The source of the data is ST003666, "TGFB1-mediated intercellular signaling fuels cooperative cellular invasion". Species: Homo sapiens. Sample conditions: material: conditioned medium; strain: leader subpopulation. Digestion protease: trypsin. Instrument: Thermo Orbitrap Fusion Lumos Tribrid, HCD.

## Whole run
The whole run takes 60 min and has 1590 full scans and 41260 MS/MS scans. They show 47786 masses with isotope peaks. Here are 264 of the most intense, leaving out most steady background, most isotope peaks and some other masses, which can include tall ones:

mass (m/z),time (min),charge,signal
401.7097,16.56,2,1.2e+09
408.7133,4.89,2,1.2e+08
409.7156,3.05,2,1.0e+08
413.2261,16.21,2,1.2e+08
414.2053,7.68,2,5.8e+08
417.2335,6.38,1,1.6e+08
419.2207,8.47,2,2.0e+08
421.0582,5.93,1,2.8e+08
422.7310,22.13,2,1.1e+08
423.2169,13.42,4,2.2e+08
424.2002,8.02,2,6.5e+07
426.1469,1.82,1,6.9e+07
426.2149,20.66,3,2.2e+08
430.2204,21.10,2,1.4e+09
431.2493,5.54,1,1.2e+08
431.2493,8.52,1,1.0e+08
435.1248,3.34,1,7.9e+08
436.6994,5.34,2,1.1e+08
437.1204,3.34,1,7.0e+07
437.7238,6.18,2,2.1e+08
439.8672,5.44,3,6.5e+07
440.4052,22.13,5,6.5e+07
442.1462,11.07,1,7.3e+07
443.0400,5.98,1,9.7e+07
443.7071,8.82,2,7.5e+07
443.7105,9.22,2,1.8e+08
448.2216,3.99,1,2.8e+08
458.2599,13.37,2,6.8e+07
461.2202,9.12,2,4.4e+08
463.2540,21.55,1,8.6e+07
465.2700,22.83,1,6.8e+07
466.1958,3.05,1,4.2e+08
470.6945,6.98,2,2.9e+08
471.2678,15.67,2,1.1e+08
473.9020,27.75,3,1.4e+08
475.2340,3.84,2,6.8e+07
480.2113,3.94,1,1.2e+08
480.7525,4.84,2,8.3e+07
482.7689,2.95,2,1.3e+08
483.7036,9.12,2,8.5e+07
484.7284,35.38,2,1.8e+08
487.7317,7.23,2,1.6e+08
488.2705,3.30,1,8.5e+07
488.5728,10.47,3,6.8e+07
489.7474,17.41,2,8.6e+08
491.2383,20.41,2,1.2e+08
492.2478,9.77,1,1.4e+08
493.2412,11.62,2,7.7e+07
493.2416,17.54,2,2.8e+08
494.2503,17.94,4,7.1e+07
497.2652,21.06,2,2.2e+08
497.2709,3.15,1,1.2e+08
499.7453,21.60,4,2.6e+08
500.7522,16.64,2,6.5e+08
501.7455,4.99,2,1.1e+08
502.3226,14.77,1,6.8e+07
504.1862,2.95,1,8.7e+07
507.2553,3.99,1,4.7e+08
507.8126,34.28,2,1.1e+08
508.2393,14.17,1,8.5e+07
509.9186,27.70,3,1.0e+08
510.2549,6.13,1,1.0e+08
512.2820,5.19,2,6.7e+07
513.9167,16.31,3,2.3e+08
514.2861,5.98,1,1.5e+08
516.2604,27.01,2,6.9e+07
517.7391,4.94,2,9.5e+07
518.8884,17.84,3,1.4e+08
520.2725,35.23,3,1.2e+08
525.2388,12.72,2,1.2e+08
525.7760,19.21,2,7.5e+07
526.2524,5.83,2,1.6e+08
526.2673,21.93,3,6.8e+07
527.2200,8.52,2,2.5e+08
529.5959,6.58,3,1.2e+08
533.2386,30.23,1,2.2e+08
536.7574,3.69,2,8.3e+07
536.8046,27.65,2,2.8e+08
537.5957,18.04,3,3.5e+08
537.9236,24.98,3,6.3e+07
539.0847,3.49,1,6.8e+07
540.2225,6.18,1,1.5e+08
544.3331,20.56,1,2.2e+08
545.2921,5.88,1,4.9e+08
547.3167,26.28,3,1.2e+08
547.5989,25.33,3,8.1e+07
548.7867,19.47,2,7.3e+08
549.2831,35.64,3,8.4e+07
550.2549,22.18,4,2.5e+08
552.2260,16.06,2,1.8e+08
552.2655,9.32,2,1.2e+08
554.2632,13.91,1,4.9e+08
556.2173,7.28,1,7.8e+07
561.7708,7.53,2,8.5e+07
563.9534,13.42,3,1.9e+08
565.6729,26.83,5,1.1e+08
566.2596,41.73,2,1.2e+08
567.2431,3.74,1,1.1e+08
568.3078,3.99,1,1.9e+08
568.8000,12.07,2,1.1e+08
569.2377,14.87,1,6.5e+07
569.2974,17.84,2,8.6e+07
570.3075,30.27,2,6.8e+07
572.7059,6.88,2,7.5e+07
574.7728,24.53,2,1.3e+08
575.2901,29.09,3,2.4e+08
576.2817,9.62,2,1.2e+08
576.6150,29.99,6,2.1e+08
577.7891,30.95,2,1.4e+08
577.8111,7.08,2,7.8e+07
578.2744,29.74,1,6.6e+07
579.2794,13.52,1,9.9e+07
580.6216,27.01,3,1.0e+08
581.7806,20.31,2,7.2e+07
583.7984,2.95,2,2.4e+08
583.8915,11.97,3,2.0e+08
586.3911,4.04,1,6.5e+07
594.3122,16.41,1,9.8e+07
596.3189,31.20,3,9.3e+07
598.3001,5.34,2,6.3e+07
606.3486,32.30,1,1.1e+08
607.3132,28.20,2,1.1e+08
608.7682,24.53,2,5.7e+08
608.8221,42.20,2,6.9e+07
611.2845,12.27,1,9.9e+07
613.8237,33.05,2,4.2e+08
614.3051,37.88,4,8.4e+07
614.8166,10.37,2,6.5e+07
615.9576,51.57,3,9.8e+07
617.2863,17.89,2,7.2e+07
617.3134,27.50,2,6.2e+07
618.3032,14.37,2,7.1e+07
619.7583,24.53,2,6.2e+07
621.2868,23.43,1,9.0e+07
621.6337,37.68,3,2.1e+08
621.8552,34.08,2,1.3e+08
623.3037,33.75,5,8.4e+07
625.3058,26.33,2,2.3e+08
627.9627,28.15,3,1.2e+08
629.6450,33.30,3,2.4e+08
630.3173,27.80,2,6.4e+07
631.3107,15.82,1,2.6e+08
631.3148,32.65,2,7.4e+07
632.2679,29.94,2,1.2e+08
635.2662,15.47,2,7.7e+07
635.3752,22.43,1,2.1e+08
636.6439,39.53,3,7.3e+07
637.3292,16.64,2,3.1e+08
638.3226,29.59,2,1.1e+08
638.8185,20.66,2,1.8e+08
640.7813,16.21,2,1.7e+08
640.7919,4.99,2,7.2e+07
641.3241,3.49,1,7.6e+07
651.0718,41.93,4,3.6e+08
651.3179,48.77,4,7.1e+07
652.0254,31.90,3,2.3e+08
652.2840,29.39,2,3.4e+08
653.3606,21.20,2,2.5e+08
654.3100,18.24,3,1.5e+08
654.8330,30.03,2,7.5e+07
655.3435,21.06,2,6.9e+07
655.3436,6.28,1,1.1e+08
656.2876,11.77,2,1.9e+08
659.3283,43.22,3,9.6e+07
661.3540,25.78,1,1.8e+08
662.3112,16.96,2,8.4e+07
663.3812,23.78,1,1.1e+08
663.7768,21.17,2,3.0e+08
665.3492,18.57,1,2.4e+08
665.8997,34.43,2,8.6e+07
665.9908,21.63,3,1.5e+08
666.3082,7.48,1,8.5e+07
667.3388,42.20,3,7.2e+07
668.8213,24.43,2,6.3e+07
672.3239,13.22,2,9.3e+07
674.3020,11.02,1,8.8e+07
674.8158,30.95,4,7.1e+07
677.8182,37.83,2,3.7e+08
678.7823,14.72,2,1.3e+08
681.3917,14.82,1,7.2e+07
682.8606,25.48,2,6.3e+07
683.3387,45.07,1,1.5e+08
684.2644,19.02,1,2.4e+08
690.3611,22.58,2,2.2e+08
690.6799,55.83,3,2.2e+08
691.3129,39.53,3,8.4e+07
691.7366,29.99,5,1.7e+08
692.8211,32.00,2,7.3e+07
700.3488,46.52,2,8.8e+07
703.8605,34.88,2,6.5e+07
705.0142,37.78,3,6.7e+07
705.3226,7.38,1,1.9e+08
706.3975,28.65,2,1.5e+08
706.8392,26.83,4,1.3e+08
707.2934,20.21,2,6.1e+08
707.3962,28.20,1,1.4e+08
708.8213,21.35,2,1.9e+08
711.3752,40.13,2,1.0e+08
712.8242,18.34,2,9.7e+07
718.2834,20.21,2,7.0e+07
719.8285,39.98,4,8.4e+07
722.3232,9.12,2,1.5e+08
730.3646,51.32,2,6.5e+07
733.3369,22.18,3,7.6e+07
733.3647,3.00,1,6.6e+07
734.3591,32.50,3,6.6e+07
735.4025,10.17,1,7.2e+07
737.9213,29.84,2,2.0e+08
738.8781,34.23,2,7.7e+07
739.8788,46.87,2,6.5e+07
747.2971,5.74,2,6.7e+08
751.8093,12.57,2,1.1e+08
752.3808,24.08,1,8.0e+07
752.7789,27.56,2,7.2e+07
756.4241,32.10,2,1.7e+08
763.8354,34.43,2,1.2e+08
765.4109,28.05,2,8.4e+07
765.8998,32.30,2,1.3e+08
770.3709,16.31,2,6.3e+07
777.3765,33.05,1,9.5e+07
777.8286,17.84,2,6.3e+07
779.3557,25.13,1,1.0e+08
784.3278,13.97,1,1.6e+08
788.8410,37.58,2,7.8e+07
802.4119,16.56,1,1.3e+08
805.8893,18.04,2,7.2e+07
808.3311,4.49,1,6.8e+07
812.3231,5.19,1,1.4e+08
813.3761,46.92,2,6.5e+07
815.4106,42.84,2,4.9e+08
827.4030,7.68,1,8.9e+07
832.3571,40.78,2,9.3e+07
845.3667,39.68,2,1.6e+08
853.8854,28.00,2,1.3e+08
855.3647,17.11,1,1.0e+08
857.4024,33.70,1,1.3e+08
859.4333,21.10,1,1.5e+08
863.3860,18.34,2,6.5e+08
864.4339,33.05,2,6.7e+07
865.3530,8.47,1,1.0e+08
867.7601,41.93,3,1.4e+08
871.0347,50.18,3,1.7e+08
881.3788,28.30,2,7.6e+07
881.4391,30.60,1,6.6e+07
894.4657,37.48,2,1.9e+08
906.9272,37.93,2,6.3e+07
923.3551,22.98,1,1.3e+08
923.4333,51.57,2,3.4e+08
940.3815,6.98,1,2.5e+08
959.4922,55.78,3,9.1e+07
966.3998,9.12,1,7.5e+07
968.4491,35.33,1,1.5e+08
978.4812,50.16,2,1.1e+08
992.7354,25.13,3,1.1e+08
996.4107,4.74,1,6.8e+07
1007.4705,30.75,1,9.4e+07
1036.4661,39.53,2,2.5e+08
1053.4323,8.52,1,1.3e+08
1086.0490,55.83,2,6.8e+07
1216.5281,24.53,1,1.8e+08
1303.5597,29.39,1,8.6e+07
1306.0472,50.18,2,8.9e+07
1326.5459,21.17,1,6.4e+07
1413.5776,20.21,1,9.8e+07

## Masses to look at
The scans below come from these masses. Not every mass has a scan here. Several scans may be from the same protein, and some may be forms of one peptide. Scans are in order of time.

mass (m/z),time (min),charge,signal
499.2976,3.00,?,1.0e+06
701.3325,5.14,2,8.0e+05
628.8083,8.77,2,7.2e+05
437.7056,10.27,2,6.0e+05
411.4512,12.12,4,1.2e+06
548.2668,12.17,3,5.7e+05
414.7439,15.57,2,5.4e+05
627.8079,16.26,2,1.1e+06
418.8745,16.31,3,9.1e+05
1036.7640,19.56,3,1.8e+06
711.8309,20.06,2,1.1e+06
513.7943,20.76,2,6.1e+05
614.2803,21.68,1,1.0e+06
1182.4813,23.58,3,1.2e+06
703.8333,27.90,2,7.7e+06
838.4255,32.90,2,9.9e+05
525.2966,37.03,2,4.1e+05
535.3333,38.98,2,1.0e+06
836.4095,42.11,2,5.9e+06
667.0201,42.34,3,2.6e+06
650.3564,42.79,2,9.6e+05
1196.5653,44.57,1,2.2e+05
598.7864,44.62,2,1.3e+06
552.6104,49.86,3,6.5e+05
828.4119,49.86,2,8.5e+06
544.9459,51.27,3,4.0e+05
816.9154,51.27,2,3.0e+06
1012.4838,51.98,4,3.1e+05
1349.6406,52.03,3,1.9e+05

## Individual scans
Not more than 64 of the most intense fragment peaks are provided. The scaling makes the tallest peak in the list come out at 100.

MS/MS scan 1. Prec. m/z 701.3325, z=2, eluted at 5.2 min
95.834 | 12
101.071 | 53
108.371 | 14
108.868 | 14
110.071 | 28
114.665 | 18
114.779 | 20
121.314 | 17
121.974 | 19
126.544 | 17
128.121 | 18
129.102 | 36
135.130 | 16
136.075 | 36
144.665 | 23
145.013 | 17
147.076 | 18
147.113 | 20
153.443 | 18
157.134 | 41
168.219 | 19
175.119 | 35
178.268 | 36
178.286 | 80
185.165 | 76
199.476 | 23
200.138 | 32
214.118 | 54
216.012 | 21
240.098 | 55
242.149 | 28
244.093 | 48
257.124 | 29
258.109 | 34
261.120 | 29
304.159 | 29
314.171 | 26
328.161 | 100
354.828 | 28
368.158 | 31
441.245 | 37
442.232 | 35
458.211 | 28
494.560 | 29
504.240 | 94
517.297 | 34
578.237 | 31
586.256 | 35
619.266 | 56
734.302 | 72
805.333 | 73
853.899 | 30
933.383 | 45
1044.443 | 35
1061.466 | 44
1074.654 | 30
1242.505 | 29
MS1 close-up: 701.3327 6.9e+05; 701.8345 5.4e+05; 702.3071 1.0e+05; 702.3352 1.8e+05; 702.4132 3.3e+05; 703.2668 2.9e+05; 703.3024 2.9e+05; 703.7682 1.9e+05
Fragment annotation:
  101.07 immonium Q
  175.12 y1
  185.17 a2
  304.16 y2
  328.16 int. QQA
  504.24 y4
  586.26 y10-H2O++
  619.27 y5
  734.30 y6
  805.33 y7
  933.38 y8
  1044.44 y9-NH3
  1061.47 y9
Candidate peptides:
1. VLQQQADDAEER - 0.99

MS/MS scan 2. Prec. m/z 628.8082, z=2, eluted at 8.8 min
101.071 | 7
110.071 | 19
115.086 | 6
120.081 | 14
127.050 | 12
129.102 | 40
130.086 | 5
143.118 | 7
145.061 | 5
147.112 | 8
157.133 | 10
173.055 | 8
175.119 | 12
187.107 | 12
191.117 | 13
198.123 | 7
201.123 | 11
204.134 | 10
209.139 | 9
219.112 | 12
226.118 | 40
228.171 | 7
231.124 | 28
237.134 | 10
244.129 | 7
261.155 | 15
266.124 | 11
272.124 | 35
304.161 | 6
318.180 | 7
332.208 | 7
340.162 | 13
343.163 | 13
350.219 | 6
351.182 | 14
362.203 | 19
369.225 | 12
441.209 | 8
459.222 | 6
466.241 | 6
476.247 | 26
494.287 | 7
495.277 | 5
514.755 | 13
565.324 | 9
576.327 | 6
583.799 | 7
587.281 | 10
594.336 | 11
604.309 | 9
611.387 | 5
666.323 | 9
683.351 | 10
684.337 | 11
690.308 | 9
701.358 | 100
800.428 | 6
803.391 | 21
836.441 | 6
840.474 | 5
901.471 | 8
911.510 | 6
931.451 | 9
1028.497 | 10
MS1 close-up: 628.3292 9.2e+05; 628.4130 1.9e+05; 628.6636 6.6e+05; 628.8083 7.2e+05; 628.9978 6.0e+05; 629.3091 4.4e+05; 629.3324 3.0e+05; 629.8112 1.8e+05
Fragment annotation:
  101.07 immonium Q
  175.12 y1
  201.12 a2
  304.16 y2
  514.76 y8++
  690.31 y5
  803.39 y6
  931.45 y7
  1028.50 y8
Candidate peptides:
1. VEPQLQEEER - 0.90

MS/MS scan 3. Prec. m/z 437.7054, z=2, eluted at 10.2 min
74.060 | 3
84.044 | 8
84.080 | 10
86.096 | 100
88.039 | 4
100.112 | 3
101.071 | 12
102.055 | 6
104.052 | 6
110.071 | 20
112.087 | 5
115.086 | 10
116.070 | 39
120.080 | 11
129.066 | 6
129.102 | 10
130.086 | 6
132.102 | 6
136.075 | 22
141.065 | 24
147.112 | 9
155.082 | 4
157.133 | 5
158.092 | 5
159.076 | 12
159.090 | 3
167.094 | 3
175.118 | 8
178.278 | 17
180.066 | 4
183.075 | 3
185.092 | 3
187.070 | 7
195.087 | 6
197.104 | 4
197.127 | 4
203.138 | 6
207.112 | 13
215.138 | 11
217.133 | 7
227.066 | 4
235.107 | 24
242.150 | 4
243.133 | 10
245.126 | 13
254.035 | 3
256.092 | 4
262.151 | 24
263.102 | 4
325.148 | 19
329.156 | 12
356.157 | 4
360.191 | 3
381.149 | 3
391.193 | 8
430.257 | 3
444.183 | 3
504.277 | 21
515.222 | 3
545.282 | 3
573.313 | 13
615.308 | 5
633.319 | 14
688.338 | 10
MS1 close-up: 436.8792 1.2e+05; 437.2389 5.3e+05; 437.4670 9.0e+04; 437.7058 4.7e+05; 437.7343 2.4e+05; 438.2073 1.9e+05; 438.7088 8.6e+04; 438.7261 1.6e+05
Fragment annotation:
  88.04 immonium D
  112.09 immonium R-NH3
  116.07 y1
  120.08 immonium F
  159.08 a2
  187.07 b2
  245.13 y2-H2O
  360.19 y3
  515.22 b5
  573.31 y5
  688.34 y6
Candidate peptides:
1. ADDGRPFP - 0.35
2. something else - 0.65

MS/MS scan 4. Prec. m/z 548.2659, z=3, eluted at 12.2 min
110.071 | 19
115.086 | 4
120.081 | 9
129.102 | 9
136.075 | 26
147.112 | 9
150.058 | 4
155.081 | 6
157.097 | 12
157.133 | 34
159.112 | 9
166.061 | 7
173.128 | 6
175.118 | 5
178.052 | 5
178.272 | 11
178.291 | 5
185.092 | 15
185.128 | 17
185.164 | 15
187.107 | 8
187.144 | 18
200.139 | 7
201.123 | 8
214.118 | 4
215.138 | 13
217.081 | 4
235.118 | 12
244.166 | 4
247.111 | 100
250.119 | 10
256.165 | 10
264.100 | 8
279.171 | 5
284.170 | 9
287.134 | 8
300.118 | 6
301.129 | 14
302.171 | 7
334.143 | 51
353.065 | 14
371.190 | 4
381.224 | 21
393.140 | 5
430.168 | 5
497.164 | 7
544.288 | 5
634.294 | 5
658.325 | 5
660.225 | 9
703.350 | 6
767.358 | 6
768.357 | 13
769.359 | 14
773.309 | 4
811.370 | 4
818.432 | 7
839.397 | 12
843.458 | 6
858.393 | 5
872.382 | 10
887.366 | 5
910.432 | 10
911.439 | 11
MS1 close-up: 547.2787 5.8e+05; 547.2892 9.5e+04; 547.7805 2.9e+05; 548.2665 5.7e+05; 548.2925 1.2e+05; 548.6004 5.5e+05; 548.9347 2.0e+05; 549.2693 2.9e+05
Fragment annotation:
  110.07 immonium H
  129.10 y1-H2O
  136.08 immonium Y
  147.11 y1
  185.16 a2
  284.17 y2
  381.22 y3
  544.29 y4
  634.29 y10++
  658.33 y5
  872.38 b7
Candidate peptides:
1. VIYHEDDINYPHK - 0.95

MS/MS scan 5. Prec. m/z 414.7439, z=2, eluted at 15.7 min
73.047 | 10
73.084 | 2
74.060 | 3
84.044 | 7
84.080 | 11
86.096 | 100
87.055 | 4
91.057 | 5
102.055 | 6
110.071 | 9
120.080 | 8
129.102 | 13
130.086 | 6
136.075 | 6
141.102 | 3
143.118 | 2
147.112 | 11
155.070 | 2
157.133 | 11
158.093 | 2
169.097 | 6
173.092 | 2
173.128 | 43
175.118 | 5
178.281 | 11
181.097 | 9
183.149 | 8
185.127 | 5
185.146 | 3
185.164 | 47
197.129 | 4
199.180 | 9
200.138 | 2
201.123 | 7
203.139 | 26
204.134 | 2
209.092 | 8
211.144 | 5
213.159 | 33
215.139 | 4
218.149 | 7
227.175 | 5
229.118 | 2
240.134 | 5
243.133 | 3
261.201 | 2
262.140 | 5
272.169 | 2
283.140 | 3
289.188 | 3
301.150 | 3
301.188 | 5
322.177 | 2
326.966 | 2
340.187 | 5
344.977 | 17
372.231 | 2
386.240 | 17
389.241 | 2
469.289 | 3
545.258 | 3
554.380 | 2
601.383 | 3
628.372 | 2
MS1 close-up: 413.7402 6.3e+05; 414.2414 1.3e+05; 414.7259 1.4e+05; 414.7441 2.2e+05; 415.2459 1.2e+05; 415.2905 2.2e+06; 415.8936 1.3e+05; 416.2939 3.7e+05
Fragment annotation:
  84.04 immonium E-H2O
  84.08 immonium K-NH3
  86.10 immonium L/I
  102.06 immonium E
  129.10 y1-H2O
  130.09 y1-NH3
  147.11 y1
  173.13 a2
  200.14 y2-H2O
  201.12 b2
  218.15 y2
  240.13 int. PAA
  289.19 y3
  322.18 int. ELP-H2O
  340.19 int. ELP
  386.24 y4
  628.37 y6
Candidate peptides:
1. SLELPAAK - 0.70
2. something else - 0.30

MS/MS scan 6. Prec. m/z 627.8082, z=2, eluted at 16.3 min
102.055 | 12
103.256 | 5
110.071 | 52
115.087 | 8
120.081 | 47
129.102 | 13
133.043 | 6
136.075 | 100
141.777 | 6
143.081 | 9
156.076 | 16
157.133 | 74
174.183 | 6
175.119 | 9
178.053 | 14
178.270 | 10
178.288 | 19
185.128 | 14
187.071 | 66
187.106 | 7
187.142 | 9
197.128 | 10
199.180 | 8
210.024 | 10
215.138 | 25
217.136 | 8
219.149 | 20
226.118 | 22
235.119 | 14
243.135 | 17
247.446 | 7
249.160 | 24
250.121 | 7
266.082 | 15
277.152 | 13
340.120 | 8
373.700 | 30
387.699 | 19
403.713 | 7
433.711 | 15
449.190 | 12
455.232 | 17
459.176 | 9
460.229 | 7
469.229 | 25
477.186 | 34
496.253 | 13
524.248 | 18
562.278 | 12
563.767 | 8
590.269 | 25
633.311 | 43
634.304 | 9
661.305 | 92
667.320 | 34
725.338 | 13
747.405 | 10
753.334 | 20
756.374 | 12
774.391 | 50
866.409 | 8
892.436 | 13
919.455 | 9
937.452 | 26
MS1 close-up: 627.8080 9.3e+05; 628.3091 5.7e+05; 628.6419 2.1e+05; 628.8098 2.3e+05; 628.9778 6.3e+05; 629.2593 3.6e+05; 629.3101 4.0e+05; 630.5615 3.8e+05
Fragment annotation:
  102.06 immonium E
  110.07 immonium H
  136.08 immonium Y
  157.13 a2
  185.13 b2
  187.07 y2-H2O
  215.14 int. LE-CO
  243.14 int. LE
  249.16 int. IY-CO
  277.15 int. IY
  387.70 b7++
  460.23 b8-H2O++
  469.23 b8++
  477.19 int. SDHH
  496.25 a5
  524.25 b5
  633.31 a6
  661.31 b6
  756.37 b7-H2O
  774.39 b7
  937.45 b8
Candidate peptides:
1. ALSDHHIYLEG - 0.95

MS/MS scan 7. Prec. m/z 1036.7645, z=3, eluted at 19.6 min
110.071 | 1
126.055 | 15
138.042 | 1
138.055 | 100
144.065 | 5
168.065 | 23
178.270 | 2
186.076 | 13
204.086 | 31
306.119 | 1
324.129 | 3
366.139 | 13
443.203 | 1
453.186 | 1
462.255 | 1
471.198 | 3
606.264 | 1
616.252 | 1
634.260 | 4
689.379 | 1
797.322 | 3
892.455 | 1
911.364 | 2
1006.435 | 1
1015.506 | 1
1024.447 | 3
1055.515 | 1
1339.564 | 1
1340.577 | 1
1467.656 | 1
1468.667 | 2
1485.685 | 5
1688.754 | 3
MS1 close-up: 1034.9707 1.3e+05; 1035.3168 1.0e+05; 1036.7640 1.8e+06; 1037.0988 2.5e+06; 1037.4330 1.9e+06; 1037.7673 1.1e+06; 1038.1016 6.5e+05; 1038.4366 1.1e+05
Fragment annotation: no assignments
Candidate peptides: no reliable match

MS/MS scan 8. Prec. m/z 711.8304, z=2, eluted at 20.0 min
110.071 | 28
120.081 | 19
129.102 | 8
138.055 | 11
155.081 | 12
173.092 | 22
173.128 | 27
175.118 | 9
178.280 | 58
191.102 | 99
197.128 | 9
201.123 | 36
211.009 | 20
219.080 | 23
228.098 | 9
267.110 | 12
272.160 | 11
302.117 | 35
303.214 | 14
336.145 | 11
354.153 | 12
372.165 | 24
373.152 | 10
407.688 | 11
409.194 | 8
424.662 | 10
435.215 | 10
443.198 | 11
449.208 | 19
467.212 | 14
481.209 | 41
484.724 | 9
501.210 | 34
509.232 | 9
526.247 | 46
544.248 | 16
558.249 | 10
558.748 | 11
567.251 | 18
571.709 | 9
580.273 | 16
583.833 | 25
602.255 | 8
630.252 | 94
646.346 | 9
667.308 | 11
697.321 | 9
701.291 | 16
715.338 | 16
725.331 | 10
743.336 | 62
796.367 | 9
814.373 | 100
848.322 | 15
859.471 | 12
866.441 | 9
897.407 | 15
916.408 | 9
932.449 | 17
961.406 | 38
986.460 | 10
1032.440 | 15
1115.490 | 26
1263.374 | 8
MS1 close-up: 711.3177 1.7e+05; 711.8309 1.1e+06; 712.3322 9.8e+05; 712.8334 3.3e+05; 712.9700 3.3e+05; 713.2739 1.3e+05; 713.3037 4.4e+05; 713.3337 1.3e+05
Fragment annotation:
  110.07 immonium H
  120.08 immonium F
  173.09 y2-H2O
  173.13 int. TV-CO
  191.10 y2
  201.12 int. TV
  219.08 int. AM(ox)
  267.11 int. HE
  272.16 y3-H2O
  354.15 b3-H2O
  372.17 b3
  407.69 b7++
  481.21 b8++
  501.21 b4
  509.23 int. HEEI
  558.25 b10-H2O++
  558.75 b10-H2O++ isotope
  567.25 b10++
  602.26 a5
  630.25 b5
  667.31 b12++
  715.34 a6
  725.33 b6-H2O
  743.34 b6
  796.37 b7-H2O
  814.37 b7
  897.41 b8-CH4SO
  961.41 b8
  1032.44 b9
  1115.49 b10-H2O
Candidate peptides:
1. FSHEEIAM(ox)ATVTA - 0.99

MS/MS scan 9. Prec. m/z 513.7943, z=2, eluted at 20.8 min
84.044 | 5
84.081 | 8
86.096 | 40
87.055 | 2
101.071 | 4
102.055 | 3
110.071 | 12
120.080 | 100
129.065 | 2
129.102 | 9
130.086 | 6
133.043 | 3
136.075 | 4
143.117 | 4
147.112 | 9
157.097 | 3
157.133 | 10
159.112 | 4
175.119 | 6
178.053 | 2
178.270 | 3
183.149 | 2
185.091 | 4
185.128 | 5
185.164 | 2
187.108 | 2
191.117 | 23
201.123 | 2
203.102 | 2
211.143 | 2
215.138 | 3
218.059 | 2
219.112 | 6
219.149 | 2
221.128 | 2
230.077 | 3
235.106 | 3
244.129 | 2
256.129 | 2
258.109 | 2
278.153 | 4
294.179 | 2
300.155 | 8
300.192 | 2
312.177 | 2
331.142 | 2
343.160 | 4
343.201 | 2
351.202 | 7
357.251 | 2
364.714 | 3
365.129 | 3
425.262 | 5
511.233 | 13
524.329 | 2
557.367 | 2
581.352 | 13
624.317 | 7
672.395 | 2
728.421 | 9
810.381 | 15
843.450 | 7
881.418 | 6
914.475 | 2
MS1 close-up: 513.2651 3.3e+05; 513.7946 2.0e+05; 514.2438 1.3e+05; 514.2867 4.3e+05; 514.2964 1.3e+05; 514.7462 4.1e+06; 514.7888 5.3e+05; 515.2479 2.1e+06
Fragment annotation:
  84.08 immonium K-NH3
  86.10 immonium L/I
  129.10 y1-H2O
  130.09 y1-NH3
  147.11 y1
  157.10 a2
  185.09 b2
  256.13 b3
  357.25 y3
  672.40 y6
Candidate peptides:
1. SPAVIDSPLK - 0.40
2. something else - 0.60

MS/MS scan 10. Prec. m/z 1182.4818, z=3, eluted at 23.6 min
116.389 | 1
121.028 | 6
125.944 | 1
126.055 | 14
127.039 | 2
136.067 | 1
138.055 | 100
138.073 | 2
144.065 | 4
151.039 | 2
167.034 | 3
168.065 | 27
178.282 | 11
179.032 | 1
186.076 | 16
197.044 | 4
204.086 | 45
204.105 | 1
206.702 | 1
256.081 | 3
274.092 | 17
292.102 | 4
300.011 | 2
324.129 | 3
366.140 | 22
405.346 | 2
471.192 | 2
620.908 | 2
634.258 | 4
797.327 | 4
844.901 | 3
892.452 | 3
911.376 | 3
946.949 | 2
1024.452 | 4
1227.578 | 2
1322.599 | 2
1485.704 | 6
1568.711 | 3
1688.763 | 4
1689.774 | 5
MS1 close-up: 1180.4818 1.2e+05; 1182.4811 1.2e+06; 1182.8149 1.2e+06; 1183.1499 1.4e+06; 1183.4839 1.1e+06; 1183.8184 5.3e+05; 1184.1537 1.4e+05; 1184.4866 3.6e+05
Fragment annotation:
  138.06 HexNAc fragment
  144.07 HexNAc fragment
  168.07 HexNAc-2H2O
  186.08 HexNAc-H2O
  204.09 HexNAc
  274.09 NeuAc-H2O
  292.10 NeuAc
  324.13 b3
  366.14 HexHexNAc
  471.19 b4
  634.26 b5
  797.33 b6
  844.90 Y1++
  911.38 b7
  1024.45 b8
  1485.70 Y0
  1688.76 Y1
  1689.77 Y1 isotope
Candidate peptides:
1. EGHFYYNISEVK plus an N-glycan near 2060 Da; its composition is open - 0.90

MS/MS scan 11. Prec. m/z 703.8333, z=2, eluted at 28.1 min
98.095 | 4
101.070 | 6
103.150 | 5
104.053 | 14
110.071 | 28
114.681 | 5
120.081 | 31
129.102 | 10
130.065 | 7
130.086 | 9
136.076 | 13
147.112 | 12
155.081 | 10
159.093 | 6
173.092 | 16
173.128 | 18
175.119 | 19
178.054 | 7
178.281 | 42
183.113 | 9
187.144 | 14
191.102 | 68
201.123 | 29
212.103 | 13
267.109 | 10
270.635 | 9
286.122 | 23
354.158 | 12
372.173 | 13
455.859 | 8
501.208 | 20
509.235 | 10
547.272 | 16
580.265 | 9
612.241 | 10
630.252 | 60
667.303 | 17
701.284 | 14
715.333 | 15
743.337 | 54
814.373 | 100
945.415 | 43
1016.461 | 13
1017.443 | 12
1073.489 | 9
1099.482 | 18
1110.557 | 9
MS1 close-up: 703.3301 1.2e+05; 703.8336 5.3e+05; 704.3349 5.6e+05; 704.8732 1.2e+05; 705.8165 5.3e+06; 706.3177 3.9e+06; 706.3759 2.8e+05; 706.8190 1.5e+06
Relative to scan 8, the neutral mass is about 15.99 Da lighter. Shared peaks include that scan's b4, b5, b6, b7 and y2. Shifted by that mass: that scan's b8 to 945.42, b9 to 1016.46.
Fragment annotation:
  104.05 immonium M
  110.07 immonium H
  120.08 immonium F
  173.09 y2-H2O
  173.13 int. TV-CO
  183.11 int. TV-H2O
  191.10 y2
  201.12 int. TV
  267.11 int. HE
  354.16 b3-H2O
  501.21 b4
  509.24 int. HEEI
  612.24 b5-H2O
  630.25 b5
  743.34 b6
  814.37 b7
  945.42 b8
  1016.46 b9
  1099.48 b10-H2O
Candidate peptides:
1. FSHEEIAMATVTA - 0.99

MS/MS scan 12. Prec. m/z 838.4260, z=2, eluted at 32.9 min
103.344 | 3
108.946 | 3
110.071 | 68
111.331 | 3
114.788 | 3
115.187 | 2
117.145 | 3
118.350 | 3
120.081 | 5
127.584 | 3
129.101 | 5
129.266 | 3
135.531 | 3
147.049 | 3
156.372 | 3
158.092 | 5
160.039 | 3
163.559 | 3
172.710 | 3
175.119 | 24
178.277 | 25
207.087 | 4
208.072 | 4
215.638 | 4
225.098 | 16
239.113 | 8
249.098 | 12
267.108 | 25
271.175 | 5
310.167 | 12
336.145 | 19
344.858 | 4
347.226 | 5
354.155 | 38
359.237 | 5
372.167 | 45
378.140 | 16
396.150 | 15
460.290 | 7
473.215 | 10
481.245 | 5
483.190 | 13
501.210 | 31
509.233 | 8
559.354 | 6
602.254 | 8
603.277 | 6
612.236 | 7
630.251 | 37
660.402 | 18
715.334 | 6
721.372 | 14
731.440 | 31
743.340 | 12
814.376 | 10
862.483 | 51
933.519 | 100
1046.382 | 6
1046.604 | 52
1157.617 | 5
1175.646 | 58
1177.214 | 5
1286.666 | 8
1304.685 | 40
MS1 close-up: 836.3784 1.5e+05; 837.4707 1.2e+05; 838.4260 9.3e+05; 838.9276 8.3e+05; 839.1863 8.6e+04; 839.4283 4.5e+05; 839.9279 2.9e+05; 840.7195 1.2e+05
Compared with scan 11, the neutral mass is about 269.19 Da heavier. The peaks in common include scan 11's b4, b5, b6 and b7. Moved by the same mass: that scan's y2 to 460.29 (y4 here).
Fragment annotation:
  110.07 immonium H
  120.08 immonium F
  158.09 y1-NH3
  175.12 y1
  207.09 int. SH-H2O
  225.10 int. SH
  239.11 int. HE-CO
  249.10 int. HE-H2O
  267.11 int. HE
  271.18 y2-NH3
  354.16 b3-H2O
  359.24 y3
  372.17 b3
  378.14 int. HEE-H2O
  396.15 int. HEE
  460.29 y4
  473.22 b8++
  501.21 b4
  509.23 int. HEEI
  559.35 y5
  602.25 a5
  612.24 b5-H2O
  630.25 b5
  660.40 y6
  721.37 y13++
  731.44 y7
  743.34 b6
  814.38 b7
  862.48 y8
  933.52 y9
  1046.60 y10
  1175.65 y11
  1286.67 y12-H2O
  1304.69 y12
Candidate peptides:
1. FSHEEIAMATVTALR - 0.99

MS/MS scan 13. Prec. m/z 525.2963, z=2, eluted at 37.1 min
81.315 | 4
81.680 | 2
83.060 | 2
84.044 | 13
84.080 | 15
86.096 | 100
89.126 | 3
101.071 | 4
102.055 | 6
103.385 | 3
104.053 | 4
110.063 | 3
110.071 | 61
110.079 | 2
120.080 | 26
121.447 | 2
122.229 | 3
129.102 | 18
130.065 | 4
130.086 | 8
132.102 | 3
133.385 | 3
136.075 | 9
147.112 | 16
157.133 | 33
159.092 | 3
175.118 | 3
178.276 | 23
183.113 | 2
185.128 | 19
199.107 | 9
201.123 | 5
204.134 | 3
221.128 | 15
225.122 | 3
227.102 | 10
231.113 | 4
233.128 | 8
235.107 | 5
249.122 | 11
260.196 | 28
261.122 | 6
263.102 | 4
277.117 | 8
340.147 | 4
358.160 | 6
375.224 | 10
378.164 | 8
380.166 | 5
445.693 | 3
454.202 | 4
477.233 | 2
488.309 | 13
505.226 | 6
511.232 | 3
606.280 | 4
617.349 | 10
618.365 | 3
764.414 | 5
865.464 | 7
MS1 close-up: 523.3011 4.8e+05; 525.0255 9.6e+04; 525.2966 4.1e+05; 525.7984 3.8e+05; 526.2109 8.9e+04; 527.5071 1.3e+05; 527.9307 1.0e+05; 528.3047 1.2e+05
Fragment annotation:
  84.04 immonium E-H2O
  84.08 immonium K-NH3
  86.10 immonium L/I
  102.06 immonium E
  120.08 immonium F
  129.10 y1-H2O
  130.09 y1-NH3
  147.11 y1
  157.13 a2
  185.13 b2
  221.13 int. TF-CO
  231.11 int. TF-H2O
  249.12 int. TF
  260.20 y2
  277.12 int. FE
  340.15 int. EID-H2O
  358.16 int. EID
  375.22 y3
  378.16 int. TFE
  488.31 y4
  505.23 int. FEID
  617.35 y5
  764.41 y6
  865.46 y7
Candidate peptides:
1. LATFEIDLK - 0.99

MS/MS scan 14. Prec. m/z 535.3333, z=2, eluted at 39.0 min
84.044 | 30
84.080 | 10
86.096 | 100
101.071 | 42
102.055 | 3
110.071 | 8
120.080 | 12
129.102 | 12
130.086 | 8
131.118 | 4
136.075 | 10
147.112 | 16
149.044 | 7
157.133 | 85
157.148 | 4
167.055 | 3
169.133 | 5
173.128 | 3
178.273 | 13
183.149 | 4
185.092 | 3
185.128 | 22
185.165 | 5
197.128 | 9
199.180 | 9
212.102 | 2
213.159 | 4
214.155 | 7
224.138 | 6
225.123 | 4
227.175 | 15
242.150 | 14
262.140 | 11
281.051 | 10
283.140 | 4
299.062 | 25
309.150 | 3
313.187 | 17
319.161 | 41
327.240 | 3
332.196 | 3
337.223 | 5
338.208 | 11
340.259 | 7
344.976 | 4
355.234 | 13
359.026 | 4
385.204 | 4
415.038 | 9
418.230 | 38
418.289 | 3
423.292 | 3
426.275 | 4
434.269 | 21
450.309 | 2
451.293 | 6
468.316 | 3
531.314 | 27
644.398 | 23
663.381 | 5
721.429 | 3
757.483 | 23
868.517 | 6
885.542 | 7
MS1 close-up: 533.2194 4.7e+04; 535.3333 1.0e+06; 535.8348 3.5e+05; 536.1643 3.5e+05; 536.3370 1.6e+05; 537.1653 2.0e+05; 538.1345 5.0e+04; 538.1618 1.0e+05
Fragment annotation:
  84.04 immonium Q-NH3
  84.08 immonium K-NH3
  86.10 immonium L/I
  101.07 immonium Q
  129.10 y1-H2O
  130.09 y1-NH3
  147.11 y1
  157.13 a2
  185.13 b2
  185.17 int. LV-CO
  199.18 int. LL-CO
  213.16 int. LV
  214.16 int. LQ-CO
  227.18 int. LL
  242.15 int. LQ
  262.14 y2
  313.19 b3
  319.16 y3
  340.26 int. LLL
  355.23 int. LQL
  418.23 y4
  426.28 b4
  434.27 y8-H2O++
  468.32 int. LQLL
  531.31 y5
  644.40 y6
  757.48 y7
  868.52 y8-NH3
  885.54 y8
Candidate peptides:
1. ALQLLLVGDK - 0.99

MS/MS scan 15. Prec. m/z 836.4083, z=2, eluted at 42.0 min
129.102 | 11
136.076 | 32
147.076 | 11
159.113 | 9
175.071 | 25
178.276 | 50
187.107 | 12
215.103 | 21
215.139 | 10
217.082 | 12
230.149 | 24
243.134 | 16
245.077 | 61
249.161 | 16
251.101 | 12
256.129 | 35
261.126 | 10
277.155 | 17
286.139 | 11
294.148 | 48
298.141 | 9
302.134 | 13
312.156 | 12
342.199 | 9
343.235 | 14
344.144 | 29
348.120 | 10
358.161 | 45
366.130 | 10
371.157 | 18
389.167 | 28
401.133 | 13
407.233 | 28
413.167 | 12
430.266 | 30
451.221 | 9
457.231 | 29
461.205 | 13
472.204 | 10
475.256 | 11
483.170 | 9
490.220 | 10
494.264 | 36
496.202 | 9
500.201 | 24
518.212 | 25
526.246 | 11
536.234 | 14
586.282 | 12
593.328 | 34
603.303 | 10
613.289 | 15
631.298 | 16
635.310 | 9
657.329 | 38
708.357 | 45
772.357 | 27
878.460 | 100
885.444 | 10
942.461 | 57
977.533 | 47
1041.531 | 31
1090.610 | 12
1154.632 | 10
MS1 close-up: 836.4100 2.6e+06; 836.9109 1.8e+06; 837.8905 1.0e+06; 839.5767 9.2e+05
Fragment annotation:
  129.10 y1-H2O
  136.08 immonium Y
  147.08 a2
  175.07 b2
  230.15 y2-CH4SO
  256.13 b3-H2O
  286.14 int. GID
  294.15 y2
  302.13 int. SVD
  343.24 y3-CH4SO
  344.14 int. VDE
  348.12 int. DYS-H2O
  358.16 int. DEL
  366.13 int. DYS
  371.16 b4-H2O
  389.17 b4
  407.23 y3
  430.27 y4-CH4SO
  457.23 int. VDEL
  494.26 y4
  500.20 b5-H2O
  518.21 b5
  593.33 y5-CH4SO
  603.30 a6
  613.29 b6-H2O
  631.30 b6
  657.33 y5
  708.36 y6-CH4SO
  772.36 y6
  878.46 y8-CH4SO
  885.44 y7
  942.46 y8
  977.53 y9-CH4SO
  1041.53 y9
  1090.61 y10-CH4SO
Candidate peptides:
1. SSVDELVGIDYSLM(ox)K - 0.99

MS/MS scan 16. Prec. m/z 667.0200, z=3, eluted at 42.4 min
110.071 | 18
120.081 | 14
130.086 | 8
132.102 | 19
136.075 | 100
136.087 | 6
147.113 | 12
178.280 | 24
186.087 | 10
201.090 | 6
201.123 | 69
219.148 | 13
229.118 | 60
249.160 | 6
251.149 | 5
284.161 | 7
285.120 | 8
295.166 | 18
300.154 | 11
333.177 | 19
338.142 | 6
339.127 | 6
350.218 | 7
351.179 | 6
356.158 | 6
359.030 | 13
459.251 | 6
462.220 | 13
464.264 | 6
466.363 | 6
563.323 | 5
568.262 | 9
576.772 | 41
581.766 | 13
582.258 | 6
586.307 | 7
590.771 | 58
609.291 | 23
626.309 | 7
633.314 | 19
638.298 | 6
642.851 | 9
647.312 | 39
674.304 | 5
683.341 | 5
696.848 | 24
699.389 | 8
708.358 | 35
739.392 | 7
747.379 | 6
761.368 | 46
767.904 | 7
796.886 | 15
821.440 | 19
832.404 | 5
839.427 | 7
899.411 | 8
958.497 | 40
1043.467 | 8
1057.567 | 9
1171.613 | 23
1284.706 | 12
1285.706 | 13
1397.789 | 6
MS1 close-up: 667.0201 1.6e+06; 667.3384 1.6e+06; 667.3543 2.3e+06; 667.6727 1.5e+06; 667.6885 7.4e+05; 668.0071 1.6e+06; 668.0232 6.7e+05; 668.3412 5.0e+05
Fragment annotation:
  110.07 immonium H
  120.08 immonium F
  130.09 y1-NH3
  147.11 y1
  201.12 a2
  229.12 b2
  300.15 b3
  333.18 y3
  350.22 int. VHI
  351.18 int. NVH
  462.22 y4
  464.26 int. LNVH
  586.31 y10++
  609.29 y5
  642.85 y11++
  699.39 y12++
  708.36 y6
  821.44 y7
  958.50 y8
  1057.57 y9
  1171.61 y10
  1284.71 y11
  1285.71 y11 isotope
  1397.79 y12
Candidate peptides:
1. VEANSTLLNVHIVFEGEK - 0.99

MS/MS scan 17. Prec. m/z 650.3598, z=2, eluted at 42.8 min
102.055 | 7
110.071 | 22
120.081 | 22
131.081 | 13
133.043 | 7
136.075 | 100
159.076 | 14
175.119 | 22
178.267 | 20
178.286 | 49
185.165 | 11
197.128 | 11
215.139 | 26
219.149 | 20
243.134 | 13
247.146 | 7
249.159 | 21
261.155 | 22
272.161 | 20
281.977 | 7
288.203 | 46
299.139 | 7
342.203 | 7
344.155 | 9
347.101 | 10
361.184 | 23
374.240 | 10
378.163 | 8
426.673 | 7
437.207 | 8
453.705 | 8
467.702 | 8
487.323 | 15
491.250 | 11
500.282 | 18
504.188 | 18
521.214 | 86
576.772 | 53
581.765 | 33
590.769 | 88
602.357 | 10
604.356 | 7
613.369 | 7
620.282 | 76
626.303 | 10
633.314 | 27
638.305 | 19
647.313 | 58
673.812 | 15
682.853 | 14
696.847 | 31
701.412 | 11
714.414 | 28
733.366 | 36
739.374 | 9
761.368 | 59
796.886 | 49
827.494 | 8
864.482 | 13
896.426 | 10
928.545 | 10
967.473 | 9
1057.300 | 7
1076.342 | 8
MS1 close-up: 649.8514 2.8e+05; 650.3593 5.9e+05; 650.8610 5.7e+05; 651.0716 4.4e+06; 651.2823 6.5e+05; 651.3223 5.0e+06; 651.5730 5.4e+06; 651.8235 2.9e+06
Fragment annotation:
  102.06 a1
  175.12 y1
  215.14 a2
  243.13 b2
  288.20 y2
  500.28 y4
  613.37 y5
  714.41 y6
  827.49 y7
  928.55 y8
Candidate peptides:
1. ELETITIPDLR - 0.90

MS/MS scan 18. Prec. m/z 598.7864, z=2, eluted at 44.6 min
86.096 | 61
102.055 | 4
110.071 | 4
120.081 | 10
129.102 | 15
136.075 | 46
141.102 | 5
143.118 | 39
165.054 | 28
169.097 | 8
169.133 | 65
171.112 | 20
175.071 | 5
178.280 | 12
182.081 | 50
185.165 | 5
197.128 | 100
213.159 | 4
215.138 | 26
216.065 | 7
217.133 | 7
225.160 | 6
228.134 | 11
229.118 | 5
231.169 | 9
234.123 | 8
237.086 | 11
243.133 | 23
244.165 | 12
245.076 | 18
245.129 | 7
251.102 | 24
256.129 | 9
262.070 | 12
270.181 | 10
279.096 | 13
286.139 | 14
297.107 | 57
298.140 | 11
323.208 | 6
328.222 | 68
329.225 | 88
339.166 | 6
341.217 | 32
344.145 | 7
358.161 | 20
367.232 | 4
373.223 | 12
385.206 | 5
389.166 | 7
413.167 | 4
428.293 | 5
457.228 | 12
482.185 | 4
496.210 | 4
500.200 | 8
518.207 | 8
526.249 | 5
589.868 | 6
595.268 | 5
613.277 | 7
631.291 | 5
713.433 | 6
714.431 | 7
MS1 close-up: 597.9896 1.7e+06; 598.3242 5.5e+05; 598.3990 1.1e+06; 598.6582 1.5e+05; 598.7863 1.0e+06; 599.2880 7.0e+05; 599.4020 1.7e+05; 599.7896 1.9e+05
Relative to scan 15, this peptide measures about 475.24 Da lighter. The peaks in common include scan 15's b2, b4, b5 and b6. Shifted by that mass: scan 15's y5 to 182.08 (y1 here), y6 to 297.11 (y2 here).
Fragment annotation:
  86.10 immonium L/I
  102.06 immonium E
  136.08 immonium Y
  175.07 b2
  182.08 y1
  256.13 b3-H2O
  270.18 int. LVG
  279.10 y2-H2O
  286.14 int. GID
  297.11 y2
  344.15 int. VDE
  358.16 int. DEL
  385.21 int. VGID
  389.17 b4
  457.23 int. VDEL
  500.20 b5-H2O
  518.21 b5
  613.28 b6-H2O
  631.29 b6
Candidate peptides:
1. SSVDELVGIDY - 0.99

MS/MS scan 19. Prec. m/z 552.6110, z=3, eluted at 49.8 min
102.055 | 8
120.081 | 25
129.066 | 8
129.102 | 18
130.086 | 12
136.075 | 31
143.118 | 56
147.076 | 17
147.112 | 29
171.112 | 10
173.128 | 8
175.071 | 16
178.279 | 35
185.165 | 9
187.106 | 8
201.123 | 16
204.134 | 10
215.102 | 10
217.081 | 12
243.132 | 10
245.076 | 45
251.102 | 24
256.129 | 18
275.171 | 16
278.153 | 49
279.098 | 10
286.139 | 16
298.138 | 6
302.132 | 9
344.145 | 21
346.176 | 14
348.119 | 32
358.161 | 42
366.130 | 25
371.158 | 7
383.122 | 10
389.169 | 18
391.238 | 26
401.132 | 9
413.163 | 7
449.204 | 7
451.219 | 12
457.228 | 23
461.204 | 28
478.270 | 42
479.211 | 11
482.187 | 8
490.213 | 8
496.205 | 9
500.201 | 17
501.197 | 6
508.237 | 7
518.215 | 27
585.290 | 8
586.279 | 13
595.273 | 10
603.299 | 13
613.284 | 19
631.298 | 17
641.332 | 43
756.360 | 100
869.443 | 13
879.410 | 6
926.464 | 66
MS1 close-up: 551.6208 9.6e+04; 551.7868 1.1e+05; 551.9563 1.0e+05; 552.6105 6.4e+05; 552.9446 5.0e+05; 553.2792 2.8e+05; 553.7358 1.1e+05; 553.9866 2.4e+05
Compared with scan 15, the neutral mass is about 15.99 Da lighter. Recurring here: scan 15's b2, b4, b5 and b6. Shifted by that mass: scan 15's y2 to 278.15, y3 to 391.24, y4 to 478.27, y5 to 641.33, y6 to 756.36.
Fragment annotation:
  102.06 immonium E
  129.10 y1-H2O
  130.09 y1-NH3
  136.08 immonium Y
  143.12 int. GI-CO
  147.08 a2
  147.11 y1
  171.11 int. GI
  173.13 int. SL-CO
  175.07 b2
  187.11 int. SV
  201.12 int. SL
  215.10 int. VD
  217.08 int. DE-CO
  243.13 int. EL
  245.08 int. DE
  251.10 int. YS
  256.13 b3-H2O
  278.15 y2
  279.10 int. DY
  286.14 int. GID
  302.13 int. SVD
  344.15 int. VDE
  348.12 int. DYS-H2O
  358.16 int. DEL
  366.13 int. DYS
  371.16 b4-H2O
  389.17 b4
  391.24 y3
  449.20 int. GIDY
  457.23 int. VDEL
  478.27 y4
  479.21 int. IDYS
  490.21 a5
  500.20 b5-H2O
  518.22 b5
  603.30 a6
  613.28 b6-H2O
  631.30 b6
  641.33 y5
  756.36 y6
  869.44 y7
  926.46 y8
Candidate peptides:
1. SSVDELVGIDYSLMK - 0.99

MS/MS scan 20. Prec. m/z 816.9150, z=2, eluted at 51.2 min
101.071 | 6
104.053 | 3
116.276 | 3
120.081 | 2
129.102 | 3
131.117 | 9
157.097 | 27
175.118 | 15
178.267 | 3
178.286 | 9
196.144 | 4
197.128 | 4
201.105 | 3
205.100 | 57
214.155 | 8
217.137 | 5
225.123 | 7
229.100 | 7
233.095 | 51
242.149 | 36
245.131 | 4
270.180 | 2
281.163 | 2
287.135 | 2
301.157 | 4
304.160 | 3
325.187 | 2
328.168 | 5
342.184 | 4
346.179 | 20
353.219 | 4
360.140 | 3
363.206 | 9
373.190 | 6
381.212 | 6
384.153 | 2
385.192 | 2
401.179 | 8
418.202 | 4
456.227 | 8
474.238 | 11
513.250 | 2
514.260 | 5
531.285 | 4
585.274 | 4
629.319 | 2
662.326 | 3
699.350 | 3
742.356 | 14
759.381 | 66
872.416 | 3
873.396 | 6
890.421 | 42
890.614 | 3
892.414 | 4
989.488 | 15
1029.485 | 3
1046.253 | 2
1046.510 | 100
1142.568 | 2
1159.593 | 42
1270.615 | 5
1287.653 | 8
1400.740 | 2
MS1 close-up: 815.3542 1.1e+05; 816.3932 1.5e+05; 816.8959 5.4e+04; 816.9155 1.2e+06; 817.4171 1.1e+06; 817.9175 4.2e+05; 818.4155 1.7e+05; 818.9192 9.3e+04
Fragment annotation:
  101.07 immonium Q
  104.05 immonium M
  129.10 int. GV-CO
  157.10 int. GV
  175.12 y1
  201.11 int. MP-CO
  205.10 a2
  214.16 int. LQ-CO
  217.14 int. ML-CO
  229.10 int. MP
  233.10 b2
  242.15 int. LQ
  245.13 int. ML
  270.18 int. IGV
  287.14 y2-NH3
  304.16 y2
  328.17 b3-H2O
  342.18 int. PML
  346.18 b3
  360.14 int. MPM
  373.19 int. MLQ
  385.19 int. GVMP
  401.18 y3-NH3
  418.20 y3
  456.23 b4-H2O
  474.24 b4
  514.26 y4-NH3
  531.29 y4
  662.33 y5
  742.36 y6-NH3
  759.38 y6
  872.42 y7-H2O
  873.40 y7-NH3
  890.42 y7
  989.49 y8
  1029.49 y9-NH3
  1046.51 y9
  1142.57 y10-NH3
  1159.59 y10
  1270.62 y11-NH3
  1287.65 y11
  1400.74 y12
Candidate peptides:
1. TMLQIGVMPMLNER - 0.99

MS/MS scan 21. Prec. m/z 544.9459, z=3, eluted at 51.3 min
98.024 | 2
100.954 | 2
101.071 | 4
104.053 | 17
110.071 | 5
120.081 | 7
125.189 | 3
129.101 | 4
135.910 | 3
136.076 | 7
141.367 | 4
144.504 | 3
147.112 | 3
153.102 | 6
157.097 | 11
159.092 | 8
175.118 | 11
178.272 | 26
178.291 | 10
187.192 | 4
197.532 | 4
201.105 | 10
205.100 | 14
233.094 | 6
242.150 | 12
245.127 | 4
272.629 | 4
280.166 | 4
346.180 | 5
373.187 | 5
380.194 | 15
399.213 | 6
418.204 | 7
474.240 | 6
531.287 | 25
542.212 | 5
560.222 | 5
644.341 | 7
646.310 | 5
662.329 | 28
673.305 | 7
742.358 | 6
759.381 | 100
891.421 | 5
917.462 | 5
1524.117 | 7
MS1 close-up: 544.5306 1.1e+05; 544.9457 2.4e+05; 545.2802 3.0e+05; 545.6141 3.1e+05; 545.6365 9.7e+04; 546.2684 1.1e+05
Same neutral mass as scan 20, in a different charge state and at about the same time. Recurring here: scan 20's b2, b3, b4, y1, y3, y4, y5 and y6.
Fragment annotation:
  101.07 immonium Q
  104.05 immonium M
  129.10 int. GV-CO
  157.10 int. GV
  175.12 y1
  205.10 a2
  233.09 b2
  242.15 int. LQ
  346.18 b3
  380.19 y6++
  418.20 y3
  474.24 b4
  531.29 y4
  644.34 b6
  662.33 y5
  742.36 y6-NH3
  759.38 y6
Candidate peptides:
1. TMLQIGVMPMLNER - 0.99

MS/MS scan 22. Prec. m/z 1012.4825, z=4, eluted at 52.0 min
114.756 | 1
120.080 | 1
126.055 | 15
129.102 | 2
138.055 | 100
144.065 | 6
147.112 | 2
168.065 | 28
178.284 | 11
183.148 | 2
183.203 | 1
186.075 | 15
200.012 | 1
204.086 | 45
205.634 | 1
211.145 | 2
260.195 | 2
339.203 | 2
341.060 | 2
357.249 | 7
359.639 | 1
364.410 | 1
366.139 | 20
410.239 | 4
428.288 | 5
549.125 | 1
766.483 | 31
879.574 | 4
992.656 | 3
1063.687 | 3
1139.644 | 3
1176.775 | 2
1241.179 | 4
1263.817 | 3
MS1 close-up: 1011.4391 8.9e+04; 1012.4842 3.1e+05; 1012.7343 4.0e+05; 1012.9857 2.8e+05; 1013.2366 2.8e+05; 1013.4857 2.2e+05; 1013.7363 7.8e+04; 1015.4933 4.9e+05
Fragment annotation:
  129.10 y1-H2O
  138.06 HexNAc fragment
  144.07 HexNAc fragment
  147.11 y1
  168.07 HexNAc-2H2O
  183.15 int. IP-CO
  186.08 HexNAc-H2O
  204.09 HexNAc
  211.15 int. IP
  260.20 y2
  339.20 int. PLQ
  357.25 y3
  366.14 HexHexNAc
  410.24 int. PLQA
  428.29 y4
  766.48 y7
  879.57 y8
  992.66 y9
  1063.69 y10
  1139.64 Y0++
  1176.78 y11
  1241.18 Y1++
  1263.82 y12
Candidate peptides:
1. IYSNHSALESLALIPLQAPLK carrying about 1769 Da of N-glycan of unsettled composition - 0.90

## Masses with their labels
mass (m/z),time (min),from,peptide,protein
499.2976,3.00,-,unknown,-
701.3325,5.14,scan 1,VLQQQADDAEER,TPM3 (or a close relative)
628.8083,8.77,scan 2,VEPQLQEEER,PLTP
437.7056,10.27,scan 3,ADDGRPFP (only a guess),"ALDOA, if the peptide is right"
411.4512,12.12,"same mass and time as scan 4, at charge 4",VIYHEDDINYPHK,ADAM10
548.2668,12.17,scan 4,VIYHEDDINYPHK,ADAM10
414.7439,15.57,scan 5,SLELPAAK (uncertain),"CHORDC1, if the peptide is right"
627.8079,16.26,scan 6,ALSDHHIYLEG,ALDOA
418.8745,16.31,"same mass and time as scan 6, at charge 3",ALSDHHIYLEG,ALDOA
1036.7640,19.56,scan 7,unknown,-
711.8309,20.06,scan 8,FSHEEIAM(ox)ATVTA,ALDOA
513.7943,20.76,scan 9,SPAVIDSPLK (only a guess),"PLTP, if the peptide is right"
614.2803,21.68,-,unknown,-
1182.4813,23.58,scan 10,EGHFYYNISEVK plus an N-glycan near 2060 Da; its composition is open,PLTP
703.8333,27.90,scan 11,FSHEEIAMATVTA,ALDOA
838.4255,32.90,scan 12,FSHEEIAMATVTALR,ALDOA
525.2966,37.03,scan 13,LATFEIDLK,DENR
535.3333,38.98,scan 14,ALQLLLVGDK,PLTP
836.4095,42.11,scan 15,SSVDELVGIDYSLM(ox)K,PLTP
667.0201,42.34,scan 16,VEANSTLLNVHIVFEGEK,CHORDC1
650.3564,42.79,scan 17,ELETITIPDLR,PLTP
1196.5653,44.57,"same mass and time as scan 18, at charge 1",SSVDELVGIDY,PLTP
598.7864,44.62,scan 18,SSVDELVGIDY,PLTP
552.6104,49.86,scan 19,SSVDELVGIDYSLMK,PLTP
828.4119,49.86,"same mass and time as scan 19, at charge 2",SSVDELVGIDYSLMK,PLTP
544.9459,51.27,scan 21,TMLQIGVMPMLNER,PLTP
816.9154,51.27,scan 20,TMLQIGVMPMLNER,PLTP
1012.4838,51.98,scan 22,"IYSNHSALESLALIPLQAPLK with an N-glycan of about 1769 Da, composition not settled",PLTP
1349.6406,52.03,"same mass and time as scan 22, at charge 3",IYSNHSALESLALIPLQAPLK carrying about 1769 Da of N-glycan of unsettled composition,PLTP

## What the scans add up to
- Scans 2, 10, 14, 15, 17, 18, 19, 20, 21 and 22: 8 peptides of Phospholipid transfer protein (PLTP, P55058). These scans cover residues 45-55, 58-69, 207-221, 253-262, 285-294 and 395-429 of its 493 residues. Scan 9 may belong here too.
- Scans 6, 8, 11 and 12: 3 peptides of Fructose-bisphosphate aldolase A (ALDOA, P04075). These scans cover residues 216-226 and 244-258 of its 364 residues. Scan 3 may belong here too.